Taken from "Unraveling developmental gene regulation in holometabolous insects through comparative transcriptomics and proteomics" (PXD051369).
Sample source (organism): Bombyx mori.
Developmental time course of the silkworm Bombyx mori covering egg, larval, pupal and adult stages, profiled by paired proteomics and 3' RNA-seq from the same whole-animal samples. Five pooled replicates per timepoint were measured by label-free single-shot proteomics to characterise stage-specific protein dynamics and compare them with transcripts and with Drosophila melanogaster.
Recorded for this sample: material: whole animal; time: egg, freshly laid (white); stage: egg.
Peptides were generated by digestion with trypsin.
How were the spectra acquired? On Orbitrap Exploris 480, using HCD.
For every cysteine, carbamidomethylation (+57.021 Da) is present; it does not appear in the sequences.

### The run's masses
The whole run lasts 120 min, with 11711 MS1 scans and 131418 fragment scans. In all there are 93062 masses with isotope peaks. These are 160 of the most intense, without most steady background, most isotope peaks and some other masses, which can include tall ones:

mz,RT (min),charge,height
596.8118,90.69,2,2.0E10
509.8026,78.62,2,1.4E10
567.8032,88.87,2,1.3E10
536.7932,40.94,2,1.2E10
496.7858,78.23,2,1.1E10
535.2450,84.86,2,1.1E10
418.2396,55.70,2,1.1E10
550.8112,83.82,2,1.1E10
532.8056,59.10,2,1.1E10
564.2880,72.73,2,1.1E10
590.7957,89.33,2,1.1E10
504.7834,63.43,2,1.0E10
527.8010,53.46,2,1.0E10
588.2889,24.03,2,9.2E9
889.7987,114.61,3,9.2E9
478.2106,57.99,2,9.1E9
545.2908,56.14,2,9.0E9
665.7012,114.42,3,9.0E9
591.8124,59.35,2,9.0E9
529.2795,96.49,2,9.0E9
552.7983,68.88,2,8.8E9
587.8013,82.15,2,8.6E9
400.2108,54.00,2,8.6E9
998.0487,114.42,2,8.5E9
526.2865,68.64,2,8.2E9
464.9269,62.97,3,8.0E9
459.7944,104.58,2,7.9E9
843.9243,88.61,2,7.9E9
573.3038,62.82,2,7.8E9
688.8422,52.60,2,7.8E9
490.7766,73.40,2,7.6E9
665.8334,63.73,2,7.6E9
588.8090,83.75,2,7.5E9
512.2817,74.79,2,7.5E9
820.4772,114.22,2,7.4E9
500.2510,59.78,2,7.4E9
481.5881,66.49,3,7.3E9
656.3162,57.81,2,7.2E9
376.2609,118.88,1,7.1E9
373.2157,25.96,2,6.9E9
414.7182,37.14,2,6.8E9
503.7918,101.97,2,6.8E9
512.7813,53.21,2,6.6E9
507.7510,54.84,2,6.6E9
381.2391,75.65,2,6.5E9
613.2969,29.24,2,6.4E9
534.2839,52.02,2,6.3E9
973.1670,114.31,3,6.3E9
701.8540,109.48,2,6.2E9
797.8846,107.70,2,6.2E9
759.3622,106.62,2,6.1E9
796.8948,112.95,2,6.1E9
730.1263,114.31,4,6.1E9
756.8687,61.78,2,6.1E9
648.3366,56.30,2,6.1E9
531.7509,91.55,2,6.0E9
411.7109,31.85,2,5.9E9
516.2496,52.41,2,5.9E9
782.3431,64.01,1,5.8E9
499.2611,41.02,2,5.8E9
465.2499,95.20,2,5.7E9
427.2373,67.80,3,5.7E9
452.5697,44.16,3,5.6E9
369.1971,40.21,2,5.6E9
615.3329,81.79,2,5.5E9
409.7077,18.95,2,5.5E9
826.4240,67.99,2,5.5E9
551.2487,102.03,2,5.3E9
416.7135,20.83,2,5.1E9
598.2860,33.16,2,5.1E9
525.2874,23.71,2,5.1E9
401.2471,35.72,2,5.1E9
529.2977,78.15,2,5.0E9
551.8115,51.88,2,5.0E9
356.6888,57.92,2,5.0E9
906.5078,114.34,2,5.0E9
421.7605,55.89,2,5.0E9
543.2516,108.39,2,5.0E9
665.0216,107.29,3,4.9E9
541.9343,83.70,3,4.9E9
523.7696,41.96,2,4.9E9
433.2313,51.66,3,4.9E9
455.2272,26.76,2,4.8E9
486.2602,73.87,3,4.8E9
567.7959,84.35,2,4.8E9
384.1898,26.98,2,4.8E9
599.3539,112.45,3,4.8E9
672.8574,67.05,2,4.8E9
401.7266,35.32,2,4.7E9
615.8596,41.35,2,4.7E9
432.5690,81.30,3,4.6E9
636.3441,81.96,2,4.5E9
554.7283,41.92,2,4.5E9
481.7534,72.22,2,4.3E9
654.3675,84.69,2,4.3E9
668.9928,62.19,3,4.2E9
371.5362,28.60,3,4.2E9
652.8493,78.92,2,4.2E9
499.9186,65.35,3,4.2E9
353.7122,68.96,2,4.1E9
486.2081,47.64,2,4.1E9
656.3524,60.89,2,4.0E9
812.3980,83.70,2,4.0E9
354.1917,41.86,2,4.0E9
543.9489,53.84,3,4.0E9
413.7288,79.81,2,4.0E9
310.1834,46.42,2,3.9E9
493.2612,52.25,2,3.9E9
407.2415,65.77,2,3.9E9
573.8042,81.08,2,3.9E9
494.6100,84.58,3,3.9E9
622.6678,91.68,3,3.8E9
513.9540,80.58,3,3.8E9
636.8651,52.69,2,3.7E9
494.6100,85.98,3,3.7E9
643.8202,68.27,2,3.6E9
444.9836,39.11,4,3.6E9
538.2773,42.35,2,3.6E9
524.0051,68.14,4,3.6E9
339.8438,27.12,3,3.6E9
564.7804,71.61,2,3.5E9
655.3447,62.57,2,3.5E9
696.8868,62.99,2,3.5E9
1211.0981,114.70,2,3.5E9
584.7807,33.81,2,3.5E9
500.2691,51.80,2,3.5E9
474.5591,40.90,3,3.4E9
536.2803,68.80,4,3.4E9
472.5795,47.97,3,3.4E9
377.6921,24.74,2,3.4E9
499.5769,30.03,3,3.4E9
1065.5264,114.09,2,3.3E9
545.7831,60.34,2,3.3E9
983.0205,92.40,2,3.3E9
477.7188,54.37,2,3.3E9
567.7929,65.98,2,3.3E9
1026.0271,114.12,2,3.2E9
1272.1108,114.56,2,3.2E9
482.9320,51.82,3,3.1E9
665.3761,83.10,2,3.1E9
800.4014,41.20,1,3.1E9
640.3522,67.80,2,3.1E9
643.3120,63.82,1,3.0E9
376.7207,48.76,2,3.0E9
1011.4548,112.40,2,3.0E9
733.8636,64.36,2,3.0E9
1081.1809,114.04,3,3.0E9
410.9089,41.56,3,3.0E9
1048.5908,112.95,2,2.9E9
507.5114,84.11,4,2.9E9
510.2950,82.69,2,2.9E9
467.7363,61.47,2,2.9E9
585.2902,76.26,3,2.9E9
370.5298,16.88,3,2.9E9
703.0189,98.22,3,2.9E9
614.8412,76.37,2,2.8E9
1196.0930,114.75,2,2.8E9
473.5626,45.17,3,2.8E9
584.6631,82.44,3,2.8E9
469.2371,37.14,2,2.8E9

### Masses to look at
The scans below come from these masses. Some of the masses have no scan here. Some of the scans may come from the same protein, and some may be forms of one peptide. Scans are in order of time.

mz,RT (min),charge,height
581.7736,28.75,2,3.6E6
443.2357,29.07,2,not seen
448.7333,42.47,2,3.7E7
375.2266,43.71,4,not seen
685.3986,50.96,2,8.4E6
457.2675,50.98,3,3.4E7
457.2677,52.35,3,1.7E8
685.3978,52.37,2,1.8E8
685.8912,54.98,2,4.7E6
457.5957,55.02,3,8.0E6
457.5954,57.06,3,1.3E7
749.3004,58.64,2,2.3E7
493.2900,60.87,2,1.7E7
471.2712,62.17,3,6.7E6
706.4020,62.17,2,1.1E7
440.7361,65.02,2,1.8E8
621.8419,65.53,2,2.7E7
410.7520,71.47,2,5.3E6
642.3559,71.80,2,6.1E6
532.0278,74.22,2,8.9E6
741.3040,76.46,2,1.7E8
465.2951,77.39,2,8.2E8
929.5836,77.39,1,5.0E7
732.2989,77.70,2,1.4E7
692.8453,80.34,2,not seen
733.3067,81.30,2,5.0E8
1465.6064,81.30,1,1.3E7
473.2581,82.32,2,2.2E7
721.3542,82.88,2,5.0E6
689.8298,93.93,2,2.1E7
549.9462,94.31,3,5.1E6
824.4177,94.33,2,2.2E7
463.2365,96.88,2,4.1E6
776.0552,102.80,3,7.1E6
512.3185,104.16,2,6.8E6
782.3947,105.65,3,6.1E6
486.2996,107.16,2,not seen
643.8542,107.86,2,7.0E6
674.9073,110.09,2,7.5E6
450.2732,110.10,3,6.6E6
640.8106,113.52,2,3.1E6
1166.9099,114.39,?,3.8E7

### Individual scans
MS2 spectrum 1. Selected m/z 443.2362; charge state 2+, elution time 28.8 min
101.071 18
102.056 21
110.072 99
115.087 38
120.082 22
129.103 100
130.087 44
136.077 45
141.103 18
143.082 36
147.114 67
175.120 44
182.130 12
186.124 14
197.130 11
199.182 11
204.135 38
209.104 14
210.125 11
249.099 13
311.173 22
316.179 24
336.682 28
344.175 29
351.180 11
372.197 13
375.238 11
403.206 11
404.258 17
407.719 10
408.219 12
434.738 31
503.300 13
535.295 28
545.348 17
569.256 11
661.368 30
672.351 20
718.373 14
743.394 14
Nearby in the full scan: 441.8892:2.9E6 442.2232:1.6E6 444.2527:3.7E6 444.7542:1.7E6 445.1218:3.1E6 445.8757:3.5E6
Fragment ions: immonium H (110.072), a2 (115.087), y1-H2O (129.103), y1-NH3 (130.087), b2 (143.082), y1 (147.114), a3 (186.124), y2 (204.135), internal-AH (209.104), y6^2 (336.682), b4 (351.180), y7^2 (372.197), y4 (404.258), y8^2 (407.719), y5 (535.295), b6 (569.256), y6 (672.351), y7 (743.394)
Suggested sequence: AAAHMSLGK, probability 99%
Protein: protein-serine/threonine phosphatase (101745024, A0A8R2CAB1)

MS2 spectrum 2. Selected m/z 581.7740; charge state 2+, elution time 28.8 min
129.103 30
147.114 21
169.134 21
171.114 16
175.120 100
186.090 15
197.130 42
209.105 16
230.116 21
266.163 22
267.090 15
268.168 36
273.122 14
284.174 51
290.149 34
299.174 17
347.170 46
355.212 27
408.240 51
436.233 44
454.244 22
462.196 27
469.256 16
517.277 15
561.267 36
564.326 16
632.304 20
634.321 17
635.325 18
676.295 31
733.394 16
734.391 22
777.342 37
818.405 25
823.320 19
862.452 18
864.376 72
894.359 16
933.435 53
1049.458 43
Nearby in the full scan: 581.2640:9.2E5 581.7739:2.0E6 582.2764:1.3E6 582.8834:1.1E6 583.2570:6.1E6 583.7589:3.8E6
Fragment ions: b2 (171.114), y1 (175.120), internal-GQ (186.090), y2-NH3 (273.122), y2 (290.149), b3 (299.174), y3 (347.170), y4 (462.196), y5 (561.267), y6 (676.295), y7 (777.342), y8 (864.376), y10 (1049.458)
Suggested sequence: LGQSTDVDGDR, probability 99%
Protein: Microvitellogenin-like (A0A8R1WPM9)

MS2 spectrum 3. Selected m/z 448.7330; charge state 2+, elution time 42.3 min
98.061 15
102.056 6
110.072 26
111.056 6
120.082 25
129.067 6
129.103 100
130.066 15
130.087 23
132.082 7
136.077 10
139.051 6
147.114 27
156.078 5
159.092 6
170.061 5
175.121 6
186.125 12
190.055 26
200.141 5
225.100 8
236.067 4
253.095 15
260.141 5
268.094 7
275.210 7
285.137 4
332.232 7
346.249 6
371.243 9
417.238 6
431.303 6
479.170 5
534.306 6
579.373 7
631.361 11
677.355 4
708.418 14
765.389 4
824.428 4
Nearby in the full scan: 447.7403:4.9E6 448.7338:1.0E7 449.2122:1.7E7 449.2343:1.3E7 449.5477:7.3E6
Fragment ions: immonium E (102.056), immonium F (120.082), y1-H2O (129.103), y1-NH3 (130.087), y1 (147.114), b1 (190.055), y2 (275.210), y3 (332.232), y4 (431.303)
Suggested sequence: [Acetyl]-M[Oxidation]EFVGKK, probability 99%
Protein: Fatty acid-binding protein, muscle (BmFABP1, Q2QEH2)

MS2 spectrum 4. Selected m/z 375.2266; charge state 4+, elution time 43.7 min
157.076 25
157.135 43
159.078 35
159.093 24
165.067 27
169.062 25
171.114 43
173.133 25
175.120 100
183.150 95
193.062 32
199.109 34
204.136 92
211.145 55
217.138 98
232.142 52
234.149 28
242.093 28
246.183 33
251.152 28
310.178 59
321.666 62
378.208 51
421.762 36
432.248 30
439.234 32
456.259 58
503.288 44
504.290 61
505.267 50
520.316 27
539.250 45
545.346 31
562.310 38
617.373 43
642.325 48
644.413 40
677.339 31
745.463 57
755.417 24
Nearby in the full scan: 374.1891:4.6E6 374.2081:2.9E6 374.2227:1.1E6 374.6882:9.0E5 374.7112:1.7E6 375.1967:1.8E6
Fragment ions: y7^2 (421.762), b5-NH3 (439.234), b5 (456.259), y4 (545.346), y5 (644.413), y6 (745.463)
Suggested sequence: KAANAVTPTVELRK, probability 90%
Protein: Fatty acid-binding protein, muscle (BmFABP1, Q2QEH2)

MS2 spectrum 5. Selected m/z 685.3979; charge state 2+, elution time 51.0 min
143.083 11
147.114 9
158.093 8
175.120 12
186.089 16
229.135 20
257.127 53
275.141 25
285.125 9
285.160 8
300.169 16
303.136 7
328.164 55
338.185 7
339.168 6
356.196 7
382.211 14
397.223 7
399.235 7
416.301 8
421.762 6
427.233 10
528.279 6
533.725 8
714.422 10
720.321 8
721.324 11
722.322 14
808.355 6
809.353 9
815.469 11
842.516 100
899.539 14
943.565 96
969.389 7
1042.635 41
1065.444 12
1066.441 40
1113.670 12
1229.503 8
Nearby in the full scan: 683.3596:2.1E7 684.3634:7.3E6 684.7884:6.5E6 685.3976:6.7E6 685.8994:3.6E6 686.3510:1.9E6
Fragment ions: b2 (143.083), y1 (147.114), internal-AN-CO (158.093), internal-AN (186.089), b3 (257.127), internal-NAV (285.160), a4 (300.169), b4 (328.164), internal-ANAV (356.196), a5 (399.235), y3 (416.301), y7^2 (421.762), b5 (427.233), b6 (528.279), y7 (842.516), y8 (943.565), y9 (1042.635), y10 (1113.670)
Suggested sequence: AANAVTPTVELRK, probability 99%
Protein: Fatty acid-binding protein, muscle (BmFABP1, Q2QEH2)

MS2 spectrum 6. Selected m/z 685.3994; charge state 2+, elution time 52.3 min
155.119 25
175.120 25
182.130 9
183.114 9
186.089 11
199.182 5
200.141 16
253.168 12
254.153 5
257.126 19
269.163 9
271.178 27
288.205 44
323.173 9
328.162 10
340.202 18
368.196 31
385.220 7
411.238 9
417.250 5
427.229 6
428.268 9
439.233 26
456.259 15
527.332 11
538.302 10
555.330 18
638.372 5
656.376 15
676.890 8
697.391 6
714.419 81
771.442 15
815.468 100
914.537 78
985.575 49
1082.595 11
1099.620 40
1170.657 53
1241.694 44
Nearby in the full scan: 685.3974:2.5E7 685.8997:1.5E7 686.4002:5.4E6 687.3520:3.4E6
Fragment ions: y1 (175.120), b2-H2O (182.130), b2-NH3 (183.114), internal-AN (186.089), b2 (200.141), b3-H2O (253.168), b3-NH3 (254.153), internal-AAN (257.126), b6-H2O^2 (269.163), b3 (271.178), y2 (288.205), internal-AANA (328.162), b4-NH3 (368.196), b4 (385.220), y3 (417.250), a5 (428.268), b5-NH3 (439.233), b5 (456.259), a6 (527.332), b6-NH3 (538.302), b6 (555.330), b7-H2O (638.372), b7 (656.376), precursor-NH3^2 (676.890), y6-NH3 (697.391), y6 (714.419), y7 (815.468), y8 (914.537), y9 (985.575), b11 (1082.595), y10 (1099.620), y11 (1170.657), y12 (1241.694)
Suggested sequence: KAANAVTPTVELR, probability 99%
Protein: Fatty acid-binding protein, muscle (BmFABP1, Q2QEH2)

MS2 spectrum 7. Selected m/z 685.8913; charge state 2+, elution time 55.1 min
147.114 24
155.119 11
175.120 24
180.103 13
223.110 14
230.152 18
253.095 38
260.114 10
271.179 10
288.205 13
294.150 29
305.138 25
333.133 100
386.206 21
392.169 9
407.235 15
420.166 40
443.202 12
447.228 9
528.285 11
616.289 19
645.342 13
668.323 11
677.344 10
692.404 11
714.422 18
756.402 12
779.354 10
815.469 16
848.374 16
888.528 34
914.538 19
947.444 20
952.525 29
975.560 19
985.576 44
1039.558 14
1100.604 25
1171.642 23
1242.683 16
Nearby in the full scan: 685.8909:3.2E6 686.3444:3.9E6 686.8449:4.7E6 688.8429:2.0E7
Against scan 6, this peptide measures about 0.98 Da heavier. Recurring here: that scan's b3, y1, y2, y6, y7, y8 and y9. Moved by the same mass: scan 6's b4 to 386.206, y10 to 1100.604, y11 to 1171.642, y12 to 1242.683.
Fragment ions: y1 (175.120), b3 (271.179), y2 (288.205), b4 (386.206), y6 (714.422), y7 (815.469), y8 (914.538), y9 (985.576), y10 (1100.604), y11 (1171.642), y12 (1242.683)
Suggested sequence: KAAN[Deamidated]AVTPTVELR, probability 99%
Protein: Fatty acid-binding protein, muscle (BmFABP1, Q2QEH2)

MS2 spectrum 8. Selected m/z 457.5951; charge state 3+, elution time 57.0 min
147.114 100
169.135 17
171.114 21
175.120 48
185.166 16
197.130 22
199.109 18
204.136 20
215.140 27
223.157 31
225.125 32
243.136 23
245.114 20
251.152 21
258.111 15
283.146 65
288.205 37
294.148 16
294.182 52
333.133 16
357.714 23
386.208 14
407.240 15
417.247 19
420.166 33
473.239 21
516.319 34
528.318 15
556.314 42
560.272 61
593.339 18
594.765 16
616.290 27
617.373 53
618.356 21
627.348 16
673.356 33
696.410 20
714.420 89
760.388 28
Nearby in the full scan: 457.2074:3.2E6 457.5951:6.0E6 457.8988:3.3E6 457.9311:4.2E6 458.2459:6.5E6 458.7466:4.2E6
Same neutral mass as scan 7, at another charge, but 2 min later. Shared peaks include that scan's b4, y1, y2 and y6.
Fragment ions: y1 (175.120), internal-AAN[Deamidated] (258.111), y2 (288.205), y6^2 (357.714), b4 (386.208), y3 (417.247), y4 (516.319), a6 (528.318), b6 (556.314), y5 (617.373), y6-H2O (696.410), y6 (714.420)
Suggested sequence: KAAN[Deamidated]AVTPTVELR, probability 95%
Protein: Fatty acid-binding protein, muscle (BmFABP1, Q2QEH2)

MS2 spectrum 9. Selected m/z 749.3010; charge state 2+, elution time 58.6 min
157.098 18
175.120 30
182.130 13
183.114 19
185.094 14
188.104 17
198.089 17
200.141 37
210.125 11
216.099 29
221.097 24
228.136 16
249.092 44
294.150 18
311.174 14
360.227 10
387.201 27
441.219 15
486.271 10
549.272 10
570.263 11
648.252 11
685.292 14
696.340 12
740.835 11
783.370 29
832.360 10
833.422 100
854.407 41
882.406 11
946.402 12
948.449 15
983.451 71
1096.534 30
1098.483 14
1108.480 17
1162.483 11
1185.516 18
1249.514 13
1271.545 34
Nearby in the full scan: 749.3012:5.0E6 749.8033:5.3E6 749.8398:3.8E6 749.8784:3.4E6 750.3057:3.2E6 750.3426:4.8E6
Fragment ions: b2-CH4SO (185.094), a2 (221.097), b2 (249.092), y2 (294.150), y3 (441.219), y4 (570.263), y5 (685.292), y6 (832.360), y7-CH4SO (882.406), y7 (946.402), y9-CH4SO (1098.483), y9 (1162.483), y10-CH4SO (1185.516), y10 (1249.514)
Suggested sequence: M[Oxidation]TSSENFDEFM[Oxidation]K, probability 99%
Protein: Fatty acid-binding protein, muscle (BmFABP1, Q2QEH2)
Probably mixed in: QVYCDPSYVPDR/2 at m/z 749.84, with y1 (175.120), b2 (228.136), y3 (387.201), y4 (486.271), y7 (833.422), y8 (948.449), y9 (1108.480), y10 (1271.545)

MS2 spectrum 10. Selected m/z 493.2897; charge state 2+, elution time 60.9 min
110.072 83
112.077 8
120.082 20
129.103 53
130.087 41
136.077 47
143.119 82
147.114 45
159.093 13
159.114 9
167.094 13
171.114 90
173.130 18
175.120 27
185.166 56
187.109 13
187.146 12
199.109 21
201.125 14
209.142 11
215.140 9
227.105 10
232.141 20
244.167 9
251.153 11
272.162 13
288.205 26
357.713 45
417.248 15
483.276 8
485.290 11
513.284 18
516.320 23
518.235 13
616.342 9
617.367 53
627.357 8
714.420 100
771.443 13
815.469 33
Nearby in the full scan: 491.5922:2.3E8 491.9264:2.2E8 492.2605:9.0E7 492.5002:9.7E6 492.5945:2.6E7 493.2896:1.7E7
Against scan 6, the neutral mass is about 384.22 Da lighter. Recurring here: that scan's y1, y2, y3, y6 and y7. Moved by the same mass: that scan's b6 to 171.114 (b2 here), b7 to 272.162 (b3 here).
Fragment ions: a2 (143.119), b2 (171.114), internal-VT-CO (173.130), y1 (175.120), internal-TP (199.109), internal-VT (201.125), a3 (244.167), b3 (272.162), y2 (288.205), y6^2 (357.713), y3 (417.248), y4 (516.320), y5 (617.367), y6 (714.420), y7 (815.469)
Suggested sequence: AVTPTVELR, probability 99%
Protein: Fatty acid-binding protein, muscle (BmFABP1, Q2QEH2)

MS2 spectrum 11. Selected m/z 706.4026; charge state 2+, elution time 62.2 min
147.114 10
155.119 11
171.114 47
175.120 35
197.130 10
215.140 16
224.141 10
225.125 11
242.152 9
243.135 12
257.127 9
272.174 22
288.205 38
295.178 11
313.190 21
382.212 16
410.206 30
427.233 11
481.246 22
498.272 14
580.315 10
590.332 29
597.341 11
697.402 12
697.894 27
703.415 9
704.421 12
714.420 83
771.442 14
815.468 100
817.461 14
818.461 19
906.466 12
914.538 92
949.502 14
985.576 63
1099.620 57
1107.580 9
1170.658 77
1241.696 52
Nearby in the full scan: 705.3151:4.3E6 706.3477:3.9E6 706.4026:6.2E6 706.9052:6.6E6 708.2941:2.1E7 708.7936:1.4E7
Relative to scan 6, this peptide measures about 42.01 Da heavier. Shared peaks include scan 6's y2, y6, y7, y8, y9, y10, y11 and y12. Shifted by that mass: that scan's b2 to 242.152, b3 to 313.190, b4 to 427.233, b5 to 498.272, b6 to 597.341.
Fragment ions: b1 (171.114), y1 (175.120), internal-EL-CO (215.140), b2-H2O (224.141), b2-NH3 (225.125), b2 (242.152), internal-EL (243.135), internal-AAN (257.127), y2 (288.205), b3-H2O (295.178), b3 (313.190), b4-NH3 (410.206), b4 (427.233), b5-NH3 (481.246), b5 (498.272), b6-NH3 (580.315), b6 (597.341), precursor-H2O^2 (697.402), precursor-NH3^2 (697.894), y6 (714.420), y7 (815.468), y8 (914.538), y9 (985.576), y10 (1099.620), b11-NH3 (1107.580), y11 (1170.658), y12 (1241.696)
Suggested sequence: [Acetyl]-KAANAVTPTVELR, probability 90%
Protein: Fatty acid-binding protein, muscle (BmFABP1, Q2QEH2)

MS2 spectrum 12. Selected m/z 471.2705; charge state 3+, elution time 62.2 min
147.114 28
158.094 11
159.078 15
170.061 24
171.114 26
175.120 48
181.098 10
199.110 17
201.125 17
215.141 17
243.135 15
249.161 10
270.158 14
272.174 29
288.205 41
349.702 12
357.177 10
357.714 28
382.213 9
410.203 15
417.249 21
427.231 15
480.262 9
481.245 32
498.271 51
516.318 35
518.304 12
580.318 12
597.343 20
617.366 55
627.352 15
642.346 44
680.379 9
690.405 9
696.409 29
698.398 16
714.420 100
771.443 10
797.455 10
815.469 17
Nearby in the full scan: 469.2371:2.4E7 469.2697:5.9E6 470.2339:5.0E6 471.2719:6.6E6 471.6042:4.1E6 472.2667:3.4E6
Same neutral mass as scan 11, in a different charge state and at about the same time. The peaks in common include that scan's b1, b4, b5, b6, y1, y2, y6 and y7.
Fragment ions: y1-NH3 (158.094), b1 (171.114), y1 (175.120), internal-TP-H2O (181.098), internal-TP (199.110), internal-VT (201.125), internal-EL-CO (215.141), internal-EL (243.135), y2 (288.205), b7^2 (349.702), y6^2 (357.714), b4-NH3 (410.203), y3 (417.249), b4 (427.231), b5-H2O (480.262), b5-NH3 (481.245), b5 (498.271), y4 (516.318), b6-NH3 (580.318), b6 (597.343), y5 (617.366), b7-H2O (680.379), y6-H2O (696.409), y6 (714.420), y7-H2O (797.455), y7 (815.469)
Suggested sequence: [Acetyl]-KAANAVTPTVELR, probability 90%
Protein: Fatty acid-binding protein, muscle (BmFABP1, Q2QEH2)

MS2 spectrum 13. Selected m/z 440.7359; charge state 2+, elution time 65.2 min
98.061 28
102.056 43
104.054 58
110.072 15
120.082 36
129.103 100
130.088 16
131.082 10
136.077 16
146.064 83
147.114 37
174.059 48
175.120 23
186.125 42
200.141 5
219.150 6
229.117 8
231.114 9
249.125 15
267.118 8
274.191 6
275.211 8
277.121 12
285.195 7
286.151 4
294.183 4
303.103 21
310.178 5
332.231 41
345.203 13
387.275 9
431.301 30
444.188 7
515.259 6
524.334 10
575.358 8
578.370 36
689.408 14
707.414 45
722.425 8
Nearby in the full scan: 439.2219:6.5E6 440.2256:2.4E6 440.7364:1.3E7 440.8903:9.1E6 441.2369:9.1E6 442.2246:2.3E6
Relative to scan 3, this peptide measures about 15.99 Da lighter. Recurring here: that scan's y1, y2, y3 and y4. Moved by the same mass: that scan's b1 to 174.059.
Fragment ions: immonium E (102.056), immonium M (104.054), immonium F (120.082), y1-H2O (129.103), y1-NH3 (130.088), a1 (146.064), y1 (147.114), b1 (174.059), internal-GK (186.125), internal-EF-CO (249.125), y2 (275.211), internal-EF (277.121), internal-VGK (285.195), b2 (303.103), y3 (332.231), y6-H2O^2 (345.203), y4 (431.301), y5 (578.370), y6-H2O (689.408), y6 (707.414)
Suggested sequence: [Acetyl]-MEFVGKK, probability 99%
Protein: Fatty acid-binding protein, muscle (BmFABP1, Q2QEH2)

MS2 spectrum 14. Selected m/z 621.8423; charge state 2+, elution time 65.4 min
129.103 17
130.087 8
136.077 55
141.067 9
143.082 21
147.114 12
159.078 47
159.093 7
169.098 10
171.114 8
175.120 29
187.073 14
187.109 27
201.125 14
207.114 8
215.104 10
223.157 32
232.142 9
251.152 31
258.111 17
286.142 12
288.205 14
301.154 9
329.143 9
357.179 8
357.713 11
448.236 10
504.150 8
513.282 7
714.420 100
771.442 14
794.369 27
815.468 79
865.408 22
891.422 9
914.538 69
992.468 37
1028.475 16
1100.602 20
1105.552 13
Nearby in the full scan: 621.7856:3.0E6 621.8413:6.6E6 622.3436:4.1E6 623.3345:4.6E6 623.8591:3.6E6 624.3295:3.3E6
Relative to scan 8, the neutral mass is about 128.09 Da lighter. Recurring here: that scan's y1, y2, y6 and y6^2. Moved by the same mass: scan 8's b4 to 258.111 (b3 here).
Fragment ions: b2 (143.082), internal-AN[Deamidated]-CO (159.078), internal-AV (171.114), y1 (175.120), internal-AN[Deamidated] (187.073), internal-VT (201.125), b3 (258.111), internal-N[Deamidated]AV (286.142), y2 (288.205), internal-AN[Deamidated]AV (357.179), y6^2 (357.713), y6 (714.420), y7 (815.468), y8 (914.538), y10 (1100.602)
Suggested sequence: AAN[Deamidated]AVTPTVELR, probability 99%
Protein: Fatty acid-binding protein, muscle (BmFABP1, Q2QEH2)

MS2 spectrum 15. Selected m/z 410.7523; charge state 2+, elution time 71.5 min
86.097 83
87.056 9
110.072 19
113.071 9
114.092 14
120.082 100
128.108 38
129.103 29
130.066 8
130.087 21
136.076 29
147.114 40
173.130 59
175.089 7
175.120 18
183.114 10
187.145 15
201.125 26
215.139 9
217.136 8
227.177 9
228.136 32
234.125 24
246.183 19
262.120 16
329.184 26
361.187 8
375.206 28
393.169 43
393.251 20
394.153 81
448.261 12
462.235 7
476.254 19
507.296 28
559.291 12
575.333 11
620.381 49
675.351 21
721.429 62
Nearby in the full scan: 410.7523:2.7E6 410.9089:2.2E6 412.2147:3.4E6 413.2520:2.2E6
Fragment ions: immonium L/I (86.097), immonium N (87.056), immonium F (120.082), y1-H2O (129.103), y1-NH3 (130.087), y1 (147.114), a2 (173.130), b2-H2O (183.114), internal-TL-CO (187.145), b2 (201.125), internal-TL (215.139), internal-LN (228.136), internal-NF-CO (234.125), y2 (246.183), internal-NF (262.120), internal-TLN (329.184), internal-NFV (361.187), internal-LNF (375.206), y3 (393.251), internal-TLNF (476.254), y4 (507.296), y5 (620.381), y6 (721.429)
Suggested sequence: VTLNFVK, probability 98%
Protein: protein-serine/threonine phosphatase (101745024, A0A8R2CAB1)

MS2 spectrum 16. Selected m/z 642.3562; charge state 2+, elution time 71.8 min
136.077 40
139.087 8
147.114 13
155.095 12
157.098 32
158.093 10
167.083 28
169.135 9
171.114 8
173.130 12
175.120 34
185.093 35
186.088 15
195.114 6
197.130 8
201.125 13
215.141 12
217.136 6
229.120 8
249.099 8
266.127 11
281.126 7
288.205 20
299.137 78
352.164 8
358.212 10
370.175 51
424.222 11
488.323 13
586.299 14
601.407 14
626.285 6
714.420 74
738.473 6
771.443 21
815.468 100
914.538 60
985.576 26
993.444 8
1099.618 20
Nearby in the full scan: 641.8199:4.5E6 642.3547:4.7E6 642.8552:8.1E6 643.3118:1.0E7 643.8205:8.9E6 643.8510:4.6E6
Relative to scan 12, this peptide measures about 128.09 Da lighter. Recurring here: that scan's y1, y2, y6 and y7. Shifted by that mass: that scan's b4 to 299.137 (b3 here), b5 to 370.175 (b4 here).
Fragment ions: a2 (157.098), y1-NH3 (158.093), b2-H2O (167.083), internal-AV (171.114), internal-VT-CO (173.130), y1 (175.120), b2 (185.093), internal-AN (186.088), internal-VT (201.125), internal-VE (229.120), b3-H2O (281.126), y2 (288.205), b3 (299.137), b4-H2O (352.164), b4 (370.175), y6 (714.420), y7 (815.468), y8 (914.538), y9 (985.576), y10 (1099.618)
Suggested sequence: [Acetyl]-AANAVTPTVELR, probability 80%
Protein: Fatty acid-binding protein, muscle (BmFABP1, Q2QEH2), if the peptide is right

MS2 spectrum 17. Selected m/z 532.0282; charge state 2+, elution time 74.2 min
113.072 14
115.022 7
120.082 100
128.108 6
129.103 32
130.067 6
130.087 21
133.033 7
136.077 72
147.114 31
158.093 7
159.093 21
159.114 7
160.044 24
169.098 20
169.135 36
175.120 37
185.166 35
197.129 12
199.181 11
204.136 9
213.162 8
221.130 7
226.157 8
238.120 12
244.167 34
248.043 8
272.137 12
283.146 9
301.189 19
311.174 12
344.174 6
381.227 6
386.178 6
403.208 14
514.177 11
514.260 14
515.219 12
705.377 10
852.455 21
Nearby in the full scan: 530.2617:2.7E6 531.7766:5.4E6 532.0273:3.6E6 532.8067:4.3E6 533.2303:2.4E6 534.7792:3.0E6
Fragment ions: no ion series assigned
Suggested sequence: unassigned

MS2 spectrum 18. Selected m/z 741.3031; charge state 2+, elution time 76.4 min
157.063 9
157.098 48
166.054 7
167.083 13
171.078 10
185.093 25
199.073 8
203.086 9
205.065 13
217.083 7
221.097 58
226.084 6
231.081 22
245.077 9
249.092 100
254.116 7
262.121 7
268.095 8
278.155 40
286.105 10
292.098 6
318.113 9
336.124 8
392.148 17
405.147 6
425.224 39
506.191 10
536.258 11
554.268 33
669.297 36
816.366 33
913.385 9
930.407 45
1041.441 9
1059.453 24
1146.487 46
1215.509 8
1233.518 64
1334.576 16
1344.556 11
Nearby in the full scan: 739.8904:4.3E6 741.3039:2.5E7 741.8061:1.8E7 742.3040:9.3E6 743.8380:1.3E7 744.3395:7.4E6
Against scan 9, the neutral mass is about 16.00 Da lighter. The peaks in common include that scan's b2. Shifted by that mass: that scan's y2 to 278.155, y3 to 425.224, y4 to 554.268, y5 to 669.297, y6 to 816.366.
Fragment ions: b2-CH4SO (185.093), internal-SE-H2O (199.073), internal-SE (217.083), a2 (221.097), b2-H2O (231.081), internal-DE (245.077), b2 (249.092), internal-NF (262.121), y2 (278.155), b3-H2O (318.113), b3 (336.124), internal-FDE (392.148), b4-H2O (405.147), y3 (425.224), internal-ENFD (506.191), y4-H2O (536.258), y4 (554.268), y5 (669.297), y6 (816.366), y7-NH3 (913.385), y7 (930.407), y8-H2O (1041.441), y8 (1059.453), y9 (1146.487), y10-H2O (1215.509), y10 (1233.518), y11 (1334.576)
Suggested sequence: M[Oxidation]TSSENFDEFMK, probability 99%
Protein: Fatty acid-binding protein, muscle (BmFABP1, Q2QEH2)

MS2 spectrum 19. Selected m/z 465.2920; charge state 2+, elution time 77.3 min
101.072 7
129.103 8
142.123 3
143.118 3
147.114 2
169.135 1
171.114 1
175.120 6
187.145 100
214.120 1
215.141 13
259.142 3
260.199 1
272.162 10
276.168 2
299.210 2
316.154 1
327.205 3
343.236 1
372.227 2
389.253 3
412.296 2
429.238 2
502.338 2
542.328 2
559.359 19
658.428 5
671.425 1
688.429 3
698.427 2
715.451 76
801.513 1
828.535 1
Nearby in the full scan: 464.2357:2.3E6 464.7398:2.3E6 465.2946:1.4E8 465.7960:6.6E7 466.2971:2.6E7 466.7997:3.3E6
Fragment ions: internal-IG-CO (143.118), internal-IG (171.114), y1 (175.120), a2 (187.145), internal-GVG (214.120), b2 (215.141), y2-NH3 (259.142), b3 (272.162), y2 (276.168), internal-IGVG (327.205), y3-NH3 (372.227), y3 (389.253), y4 (502.338), y5-NH3 (542.328), y5 (559.359), y6 (658.428), y7-NH3 (698.427), y7 (715.451), y8 (828.535)
Suggested sequence: TIGVGLITR, probability 90%
Protein: Fatty acid-binding protein, muscle (BmFABP1, Q2QEH2)

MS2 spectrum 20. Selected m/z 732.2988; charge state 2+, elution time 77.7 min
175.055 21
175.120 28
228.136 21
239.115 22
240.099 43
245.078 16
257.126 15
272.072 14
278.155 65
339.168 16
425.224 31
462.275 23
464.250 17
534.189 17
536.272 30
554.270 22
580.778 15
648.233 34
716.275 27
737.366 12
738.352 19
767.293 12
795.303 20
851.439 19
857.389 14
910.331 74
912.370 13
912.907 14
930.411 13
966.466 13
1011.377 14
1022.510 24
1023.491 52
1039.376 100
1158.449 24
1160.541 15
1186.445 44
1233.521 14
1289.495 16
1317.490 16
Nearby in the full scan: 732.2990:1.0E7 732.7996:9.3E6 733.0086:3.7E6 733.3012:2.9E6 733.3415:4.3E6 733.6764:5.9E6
Against scan 18, this peptide measures about 18.01 Da lighter. Shared peaks include scan 18's y2, y3, y4, y7 and y10.
Fragment ions: internal-DE (245.078), y2 (278.155), y3 (425.224), b5 (534.189), y4 (554.270), b6 (648.233), b7 (795.303), b8 (910.331), y7 (930.411), a9 (1011.377), b9 (1039.376), a10 (1158.449), b10 (1186.445), y10 (1233.521), a11 (1289.495), b11 (1317.490)
Suggested sequence: M[Oxidation]T[Dehydrated]SSENFDEFMK, probability 85%
Protein: Fatty acid-binding protein, muscle (BmFABP1, Q2QEH2)

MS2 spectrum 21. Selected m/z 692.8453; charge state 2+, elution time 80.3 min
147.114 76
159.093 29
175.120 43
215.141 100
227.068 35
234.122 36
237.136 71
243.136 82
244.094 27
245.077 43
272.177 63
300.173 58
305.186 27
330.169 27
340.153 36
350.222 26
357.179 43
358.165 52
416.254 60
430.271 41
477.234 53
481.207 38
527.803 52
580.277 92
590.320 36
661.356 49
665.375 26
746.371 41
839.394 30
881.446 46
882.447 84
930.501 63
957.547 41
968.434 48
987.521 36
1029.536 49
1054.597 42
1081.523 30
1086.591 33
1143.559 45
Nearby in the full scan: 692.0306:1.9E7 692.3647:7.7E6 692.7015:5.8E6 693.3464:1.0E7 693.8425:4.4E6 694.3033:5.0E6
Fragment ions: y1 (147.114), a2 (215.141), b2 (243.136), internal-GDA (244.094), y3 (305.186), b3-NH3 (340.153), b3 (357.179), y5 (477.234), y6 (590.320), y7 (661.356), y9 (881.446)
Suggested sequence: LENFGYALGDASK, probability 99%
Protein: protein-serine/threonine phosphatase (101745024, A0A8R2CAB1)

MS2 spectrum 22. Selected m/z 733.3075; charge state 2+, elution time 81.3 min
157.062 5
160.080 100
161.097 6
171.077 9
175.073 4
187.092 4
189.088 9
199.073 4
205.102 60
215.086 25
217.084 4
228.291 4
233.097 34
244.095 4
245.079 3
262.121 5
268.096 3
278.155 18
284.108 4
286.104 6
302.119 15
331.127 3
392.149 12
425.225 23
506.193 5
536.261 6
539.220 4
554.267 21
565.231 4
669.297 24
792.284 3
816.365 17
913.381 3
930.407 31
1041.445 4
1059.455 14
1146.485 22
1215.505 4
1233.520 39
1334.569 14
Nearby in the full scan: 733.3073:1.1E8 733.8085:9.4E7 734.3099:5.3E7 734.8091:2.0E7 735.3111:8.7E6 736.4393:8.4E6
Compared with scan 18, the neutral mass is about 15.99 Da lighter. Shared peaks include scan 18's y4, y5, y6, y7, y8, y9, y10 and y11. Moved by the same mass: scan 18's b2 to 233.097.
Fragment ions: internal-SS-H2O (157.062), internal-TS-H2O (171.077), internal-SS (175.073), internal-TS (189.088), internal-SE-H2O (199.073), a2 (205.102), b2-H2O (215.086), internal-SE (217.084), b2 (233.097), internal-EN (244.095), internal-DE (245.079), internal-NF (262.121), y2 (278.155), b3-H2O (302.119), internal-SEN (331.127), internal-FDE (392.149), y3 (425.225), internal-ENFD (506.193), y4-H2O (536.261), internal-FDEF (539.220), y4 (554.267), y9-NH3^2 (565.231), y5 (669.297), y6 (816.365), y7-NH3 (913.381), y7 (930.407), y8-H2O (1041.445), y8 (1059.455), y9 (1146.485), y10-H2O (1215.505), y10 (1233.520), y11 (1334.569)
Suggested sequence: MTSSENFDEFMK, probability 99%
Protein: Fatty acid-binding protein, muscle (BmFABP1, Q2QEH2)

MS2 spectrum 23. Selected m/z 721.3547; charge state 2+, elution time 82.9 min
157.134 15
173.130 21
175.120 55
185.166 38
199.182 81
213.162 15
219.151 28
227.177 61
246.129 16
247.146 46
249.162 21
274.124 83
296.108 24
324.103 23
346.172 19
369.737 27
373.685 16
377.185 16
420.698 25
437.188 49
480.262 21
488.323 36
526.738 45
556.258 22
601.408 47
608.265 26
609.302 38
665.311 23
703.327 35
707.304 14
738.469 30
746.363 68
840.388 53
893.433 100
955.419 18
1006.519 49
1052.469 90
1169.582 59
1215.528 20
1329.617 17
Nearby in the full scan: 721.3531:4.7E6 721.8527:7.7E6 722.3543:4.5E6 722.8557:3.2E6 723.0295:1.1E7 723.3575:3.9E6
Fragment ions: y1 (175.120), a2 (199.182), b2 (227.177), y6^2 (420.698), y8^2 (526.738), y4 (556.258), y9^2 (608.265), y5 (703.327), y6 (840.388), y7 (955.419), y8 (1052.469), y9 (1215.528)
Suggested sequence: LLYPDHFYMSR, probability 99%
Protein: protein-serine/threonine phosphatase (101745024, A0A8R2CAB1)
Probably mixed in: ICYIFHETFGR/2 at m/z 721.85, with b2 (274.124), b3 (437.188), y4 (480.262), y5 (609.302), y6 (746.363), y7 (893.433), y8 (1006.519), y9 (1169.582), y10 (1329.617)

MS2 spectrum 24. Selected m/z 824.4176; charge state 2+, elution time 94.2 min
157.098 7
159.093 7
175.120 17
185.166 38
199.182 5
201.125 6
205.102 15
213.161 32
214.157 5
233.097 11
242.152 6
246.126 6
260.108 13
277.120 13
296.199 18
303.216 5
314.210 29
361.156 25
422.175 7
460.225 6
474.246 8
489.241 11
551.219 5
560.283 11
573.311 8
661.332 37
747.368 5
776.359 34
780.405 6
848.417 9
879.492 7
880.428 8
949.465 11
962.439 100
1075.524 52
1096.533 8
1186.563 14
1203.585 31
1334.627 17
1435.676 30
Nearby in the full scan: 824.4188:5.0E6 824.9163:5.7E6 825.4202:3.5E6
Fragment ions: immonium W (159.093), y1 (175.120), a2 (185.166), internal-VT (201.125), internal-TM-CO (205.102), b2 (213.161), internal-QI-CO (214.157), internal-TM (233.097), internal-QI (242.152), internal-MQ (260.108), b3-H2O (296.199), b3 (314.210), internal-TMQ (361.156), internal-VTMQ (460.225), y4 (489.241), y5 (560.283), b5 (573.311), y6 (661.332), y7 (776.359), y8 (962.439), y9 (1075.524), y10-NH3 (1186.563), y10 (1203.585), y11 (1334.627), y12 (1435.676)
Suggested sequence: IVTMQIWDTAGQER, probability 99%
Protein: Rab7 (732902, Q1HQ77)

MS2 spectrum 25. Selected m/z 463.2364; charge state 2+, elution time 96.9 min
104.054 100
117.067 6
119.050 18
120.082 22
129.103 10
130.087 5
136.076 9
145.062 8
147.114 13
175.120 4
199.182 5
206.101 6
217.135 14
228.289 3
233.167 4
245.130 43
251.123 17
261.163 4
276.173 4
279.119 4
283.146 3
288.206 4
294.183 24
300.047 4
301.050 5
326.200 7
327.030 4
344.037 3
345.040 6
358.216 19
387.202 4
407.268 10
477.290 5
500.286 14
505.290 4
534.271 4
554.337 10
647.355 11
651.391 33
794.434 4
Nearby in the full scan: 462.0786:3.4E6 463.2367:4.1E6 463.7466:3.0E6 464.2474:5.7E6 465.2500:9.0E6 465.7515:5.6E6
Fragment ions: immonium M (104.054), immonium F (120.082), a2 (251.123), b2 (279.119), y2 (288.206), y4 (500.286), y5 (647.355), y6 (794.434)
Suggested sequence: MFFPDRL, probability 90%
Protein: Deoxyribonuclease TATDN1 (A0A8R2HUC3)

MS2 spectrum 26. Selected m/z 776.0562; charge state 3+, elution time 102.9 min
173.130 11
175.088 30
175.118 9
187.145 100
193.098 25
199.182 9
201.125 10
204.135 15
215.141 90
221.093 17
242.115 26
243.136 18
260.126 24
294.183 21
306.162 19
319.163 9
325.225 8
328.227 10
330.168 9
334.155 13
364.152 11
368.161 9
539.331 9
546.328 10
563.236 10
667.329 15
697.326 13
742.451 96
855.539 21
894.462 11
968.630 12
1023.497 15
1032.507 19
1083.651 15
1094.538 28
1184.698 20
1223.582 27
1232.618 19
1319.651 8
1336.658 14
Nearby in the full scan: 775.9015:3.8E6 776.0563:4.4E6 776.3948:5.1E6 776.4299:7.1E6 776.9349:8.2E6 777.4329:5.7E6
Fragment ions: no ion series assigned
Suggested sequence: unknown

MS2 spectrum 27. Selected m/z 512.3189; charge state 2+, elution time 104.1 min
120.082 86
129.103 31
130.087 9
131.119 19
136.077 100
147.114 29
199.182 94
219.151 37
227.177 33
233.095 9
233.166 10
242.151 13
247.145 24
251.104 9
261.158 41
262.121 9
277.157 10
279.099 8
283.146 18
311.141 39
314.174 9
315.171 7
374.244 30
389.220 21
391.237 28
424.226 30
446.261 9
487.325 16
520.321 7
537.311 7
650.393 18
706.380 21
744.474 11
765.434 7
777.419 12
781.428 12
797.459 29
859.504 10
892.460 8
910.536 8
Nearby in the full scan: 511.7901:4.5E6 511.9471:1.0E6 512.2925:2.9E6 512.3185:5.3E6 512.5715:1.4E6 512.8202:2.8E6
Fragment ions: immonium F (120.082), y1-H2O (129.103), y1-NH3 (130.087), immonium Y (136.077), y1 (147.114), a2 (199.182), b2 (227.177), y2 (261.158), internal-YI (277.157), internal-FY-CO (283.146), internal-FY (311.141), b3 (374.244), internal-LFY (424.226), y4 (487.325), b4 (537.311), b5 (650.393), y6 (797.459), b7-H2O (859.504), y7 (910.536)
Suggested sequence: LLFYIINK, probability 99%
Protein: Microvitellogenin-like (A0A8R1WPM9)

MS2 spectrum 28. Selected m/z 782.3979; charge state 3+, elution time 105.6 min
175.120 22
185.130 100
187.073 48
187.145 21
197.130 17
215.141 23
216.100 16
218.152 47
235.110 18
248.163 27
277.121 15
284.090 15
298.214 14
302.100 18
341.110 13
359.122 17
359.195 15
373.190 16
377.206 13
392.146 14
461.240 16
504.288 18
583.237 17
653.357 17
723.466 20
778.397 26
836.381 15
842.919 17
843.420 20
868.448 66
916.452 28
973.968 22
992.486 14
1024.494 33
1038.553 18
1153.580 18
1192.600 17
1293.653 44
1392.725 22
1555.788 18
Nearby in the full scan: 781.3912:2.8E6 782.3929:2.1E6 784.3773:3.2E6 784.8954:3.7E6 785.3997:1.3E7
Fragment ions: b2 (185.130), internal-DA (187.073), internal-LT-CO (187.145), internal-LT-H2O (197.130), internal-LT (215.141), y2 (218.152), internal-FE (277.121), b3 (298.214), internal-DQD (359.122), internal-DFE (392.146), y4 (461.240), y13^2 (778.397), y7 (836.381), y14^2 (842.919), y14^2 13C (843.420), y15^2 (916.452), y16^2 (973.968), y8 (992.486), y17^2 (1024.494), b10 (1153.580), y10 (1192.600), y11 (1293.653), y12 (1392.725), y13 (1555.788)
Suggested sequence: LALTDFEYVTTVRPYDQDAK, probability 99%
Protein: protein-serine/threonine phosphatase (101745024, A0A8R2CAB1)

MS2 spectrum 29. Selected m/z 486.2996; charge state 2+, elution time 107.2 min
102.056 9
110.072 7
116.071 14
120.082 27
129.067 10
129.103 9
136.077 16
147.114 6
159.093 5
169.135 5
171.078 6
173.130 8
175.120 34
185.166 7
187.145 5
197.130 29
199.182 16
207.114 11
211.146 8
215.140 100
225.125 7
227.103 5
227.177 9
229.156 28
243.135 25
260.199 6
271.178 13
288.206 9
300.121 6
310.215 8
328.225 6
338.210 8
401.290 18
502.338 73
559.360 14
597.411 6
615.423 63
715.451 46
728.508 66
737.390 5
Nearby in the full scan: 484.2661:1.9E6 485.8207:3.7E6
Relative to scan 19, the neutral mass is about 42.02 Da heavier. The peaks in common include scan 19's y1, y4, y5 and y7.
Fragment ions: a1 (116.071), y1 (175.120), a2 (229.156), y5-H2O^2 (271.178), internal-LIT-H2O (310.215), internal-LIT (328.225), y4 (502.338), y5 (559.360), y7 (715.451)
Suggested sequence: [Acetyl]-TIGVGLITR, probability 85%
Protein: Fatty acid-binding protein, muscle (BmFABP1, Q2QEH2)

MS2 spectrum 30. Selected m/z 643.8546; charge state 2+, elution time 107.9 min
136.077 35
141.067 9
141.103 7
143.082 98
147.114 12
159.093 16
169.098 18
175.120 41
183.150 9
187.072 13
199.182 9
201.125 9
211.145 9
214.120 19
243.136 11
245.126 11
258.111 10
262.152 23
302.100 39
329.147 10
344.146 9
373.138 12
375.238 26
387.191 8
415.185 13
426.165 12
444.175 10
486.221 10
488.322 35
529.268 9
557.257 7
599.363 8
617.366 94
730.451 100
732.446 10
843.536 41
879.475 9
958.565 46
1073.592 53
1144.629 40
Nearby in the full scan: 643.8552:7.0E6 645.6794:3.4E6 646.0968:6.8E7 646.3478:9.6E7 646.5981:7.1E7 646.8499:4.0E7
Fragment ions: b2 (143.082), y1 (175.120), internal-AD (187.072), internal-IS (201.125), b3 (214.120), internal-IE (243.136), y2-NH3 (245.126), internal-AAD (258.111), y2 (262.152), internal-ADD (302.100), b4 (329.147), internal-DDL (344.146), internal-AADD (373.138), y3 (375.238), internal-ADDL (415.185), b5-H2O (426.165), b5 (444.175), y4 (488.322), a6 (529.268), b6 (557.257), y5 (617.366), y6 (730.451), y7 (843.536), y8 (958.565), y9 (1073.592), y10 (1144.629)
Suggested sequence: AAADDLIEIISR, probability 99%
Protein: Deoxyribonuclease TATDN1 (A0A8R2HUC3)

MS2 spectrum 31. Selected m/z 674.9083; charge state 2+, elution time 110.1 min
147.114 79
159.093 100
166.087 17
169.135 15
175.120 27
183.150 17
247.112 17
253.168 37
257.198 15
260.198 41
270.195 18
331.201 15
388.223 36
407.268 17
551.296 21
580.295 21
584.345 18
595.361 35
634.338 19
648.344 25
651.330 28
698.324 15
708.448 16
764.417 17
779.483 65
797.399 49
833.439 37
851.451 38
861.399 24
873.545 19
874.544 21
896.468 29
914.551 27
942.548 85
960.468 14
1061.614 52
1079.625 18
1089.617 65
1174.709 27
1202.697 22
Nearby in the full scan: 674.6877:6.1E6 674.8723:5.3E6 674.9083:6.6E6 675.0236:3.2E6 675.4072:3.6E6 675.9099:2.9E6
Fragment ions: y1 (147.114), b2-NH3 (253.168), y2 (260.198), b2 (270.195), y3 (407.268), b5 (595.361), b6 (708.448), b7 (779.483), a8 (914.551), b8 (942.548), y9-H2O (1061.614), y9 (1079.625), b9 (1089.617), a10 (1174.709), b10 (1202.697)
Suggested sequence: IRPIDIAYFLK, probability 99%
Protein: Microvitellogenin-like (A0A8R1WPM9)

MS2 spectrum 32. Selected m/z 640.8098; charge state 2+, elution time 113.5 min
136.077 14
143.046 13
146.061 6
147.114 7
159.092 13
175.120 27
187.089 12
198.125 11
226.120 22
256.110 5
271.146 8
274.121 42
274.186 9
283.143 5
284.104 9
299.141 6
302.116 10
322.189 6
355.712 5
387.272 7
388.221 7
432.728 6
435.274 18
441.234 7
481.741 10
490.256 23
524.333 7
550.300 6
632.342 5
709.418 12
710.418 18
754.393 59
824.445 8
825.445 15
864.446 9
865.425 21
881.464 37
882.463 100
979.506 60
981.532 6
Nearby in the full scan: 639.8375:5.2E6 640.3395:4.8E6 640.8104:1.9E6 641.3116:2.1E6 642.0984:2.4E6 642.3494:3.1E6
Fragment ions: immonium W (159.092), y1 (175.120), internal-PQ-CO (198.125), internal-PQ (226.120), a2 (274.121), internal-PQG (283.143), b2-H2O (284.104), b2 (302.116), y2 (322.189), y7-H2O^2 (432.728), y3 (435.274), y8-NH3^2 (481.741), y8^2 (490.256), y4 (550.300), y6 (754.393), y7-H2O (864.446), y7-NH3 (865.425), y8 (979.506)
Suggested sequence: DWPQGFDLFR, probability 99%
Protein: LYR motif-containing protein 5 (A0A8R2APE2)

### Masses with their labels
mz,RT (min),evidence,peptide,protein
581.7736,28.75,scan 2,LGQSTDVDGDR,Microvitellogenin-like (A0A8R1WPM9)
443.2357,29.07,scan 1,AAAHMSLGK,protein-serine/threonine phosphatase (A0A8R2CAB1)
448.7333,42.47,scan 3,[Acetyl]-M[Oxidation]EFVGKK,BmFABP1
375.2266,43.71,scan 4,KAANAVTPTVELRK,BmFABP1
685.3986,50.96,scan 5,AANAVTPTVELRK,BmFABP1
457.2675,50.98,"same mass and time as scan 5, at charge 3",AANAVTPTVELRK,BmFABP1
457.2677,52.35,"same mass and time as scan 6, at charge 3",KAANAVTPTVELR,BmFABP1
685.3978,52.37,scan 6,KAANAVTPTVELR,BmFABP1
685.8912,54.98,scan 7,KAAN[Deamidated]AVTPTVELR,BmFABP1
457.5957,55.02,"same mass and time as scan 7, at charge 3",KAAN[Deamidated]AVTPTVELR,BmFABP1
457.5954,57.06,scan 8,KAAN[Deamidated]AVTPTVELR,BmFABP1
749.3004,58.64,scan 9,M[Oxidation]TSSENFDEFM[Oxidation]K,BmFABP1
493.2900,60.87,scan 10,AVTPTVELR,BmFABP1
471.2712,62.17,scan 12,[Acetyl]-KAANAVTPTVELR,BmFABP1
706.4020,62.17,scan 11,[Acetyl]-KAANAVTPTVELR,BmFABP1
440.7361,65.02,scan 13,[Acetyl]-MEFVGKK,BmFABP1
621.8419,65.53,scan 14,AAN[Deamidated]AVTPTVELR,BmFABP1
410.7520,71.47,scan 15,VTLNFVK,protein-serine/threonine phosphatase (A0A8R2CAB1)
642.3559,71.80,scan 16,[Acetyl]-AANAVTPTVELR (uncertain),"BmFABP1, if the peptide is right"
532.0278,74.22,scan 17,unassigned,-
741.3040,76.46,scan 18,M[Oxidation]TSSENFDEFMK,BmFABP1
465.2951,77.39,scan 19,TIGVGLITR,BmFABP1
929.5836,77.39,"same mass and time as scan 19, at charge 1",TIGVGLITR,BmFABP1
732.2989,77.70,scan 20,M[Oxidation]T[Dehydrated]SSENFDEFMK,BmFABP1
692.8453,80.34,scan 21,LENFGYALGDASK,protein-serine/threonine phosphatase (A0A8R2CAB1)
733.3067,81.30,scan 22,MTSSENFDEFMK,BmFABP1
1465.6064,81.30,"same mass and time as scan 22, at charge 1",MTSSENFDEFMK,BmFABP1
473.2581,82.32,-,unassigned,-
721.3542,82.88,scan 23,LLYPDHFYMSR,protein-serine/threonine phosphatase (A0A8R2CAB1)
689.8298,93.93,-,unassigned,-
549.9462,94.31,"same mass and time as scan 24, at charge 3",IVTMQIWDTAGQER,Rab7 (Q1HQ77)
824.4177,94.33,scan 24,IVTMQIWDTAGQER,Rab7 (Q1HQ77)
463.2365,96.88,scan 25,MFFPDRL,Deoxyribonuclease TATDN1 (A0A8R2HUC3)
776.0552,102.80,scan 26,unassigned,-
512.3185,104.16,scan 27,LLFYIINK,Microvitellogenin-like (A0A8R1WPM9)
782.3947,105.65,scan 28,LALTDFEYVTTVRPYDQDAK,protein-serine/threonine phosphatase (A0A8R2CAB1)
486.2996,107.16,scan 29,[Acetyl]-TIGVGLITR,BmFABP1
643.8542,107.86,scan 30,AAADDLIEIISR,Deoxyribonuclease TATDN1 (A0A8R2HUC3)
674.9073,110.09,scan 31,IRPIDIAYFLK,Microvitellogenin-like (A0A8R1WPM9)
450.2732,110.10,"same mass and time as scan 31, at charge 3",IRPIDIAYFLK,Microvitellogenin-like (A0A8R1WPM9)
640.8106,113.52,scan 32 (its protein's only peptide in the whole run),DWPQGFDLFR,LYR motif-containing protein 5 (A0A8R2APE2) (rests on one peptide)
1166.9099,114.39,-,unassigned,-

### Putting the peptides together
- Scans 1, 15, 21, 23 and 28: 5 peptides of protein-serine/threonine phosphatase (101745024, A0A8R2CAB1). These scans cover residues 66-78, 94-102, 105-124, 177-183 and 282-292 of its 490 residues.
- Scans 2, 27 and 31: 3 peptides of Microvitellogenin-like (A0A8R1WPM9). These scans cover residues 199-209, 246-253 and 261-271 of its 293 residues.
- Scans 3, 4, 5, 6, 7, 8, 9, 10, 11, 12, 13, 14, 18, 19, 20, 22 and 29: 8 peptides of Fatty acid-binding protein, muscle (BmFABP1, Q2QEH2). These scans cover residues 1-7 and 10-44 of its 132 residues. Scan 16 may belong here too.
- Scans 25 and 30: 2 peptides of Deoxyribonuclease TATDN1 (A0A8R2HUC3). These scans cover residues 155-166 and 299-305 of its 305 residues.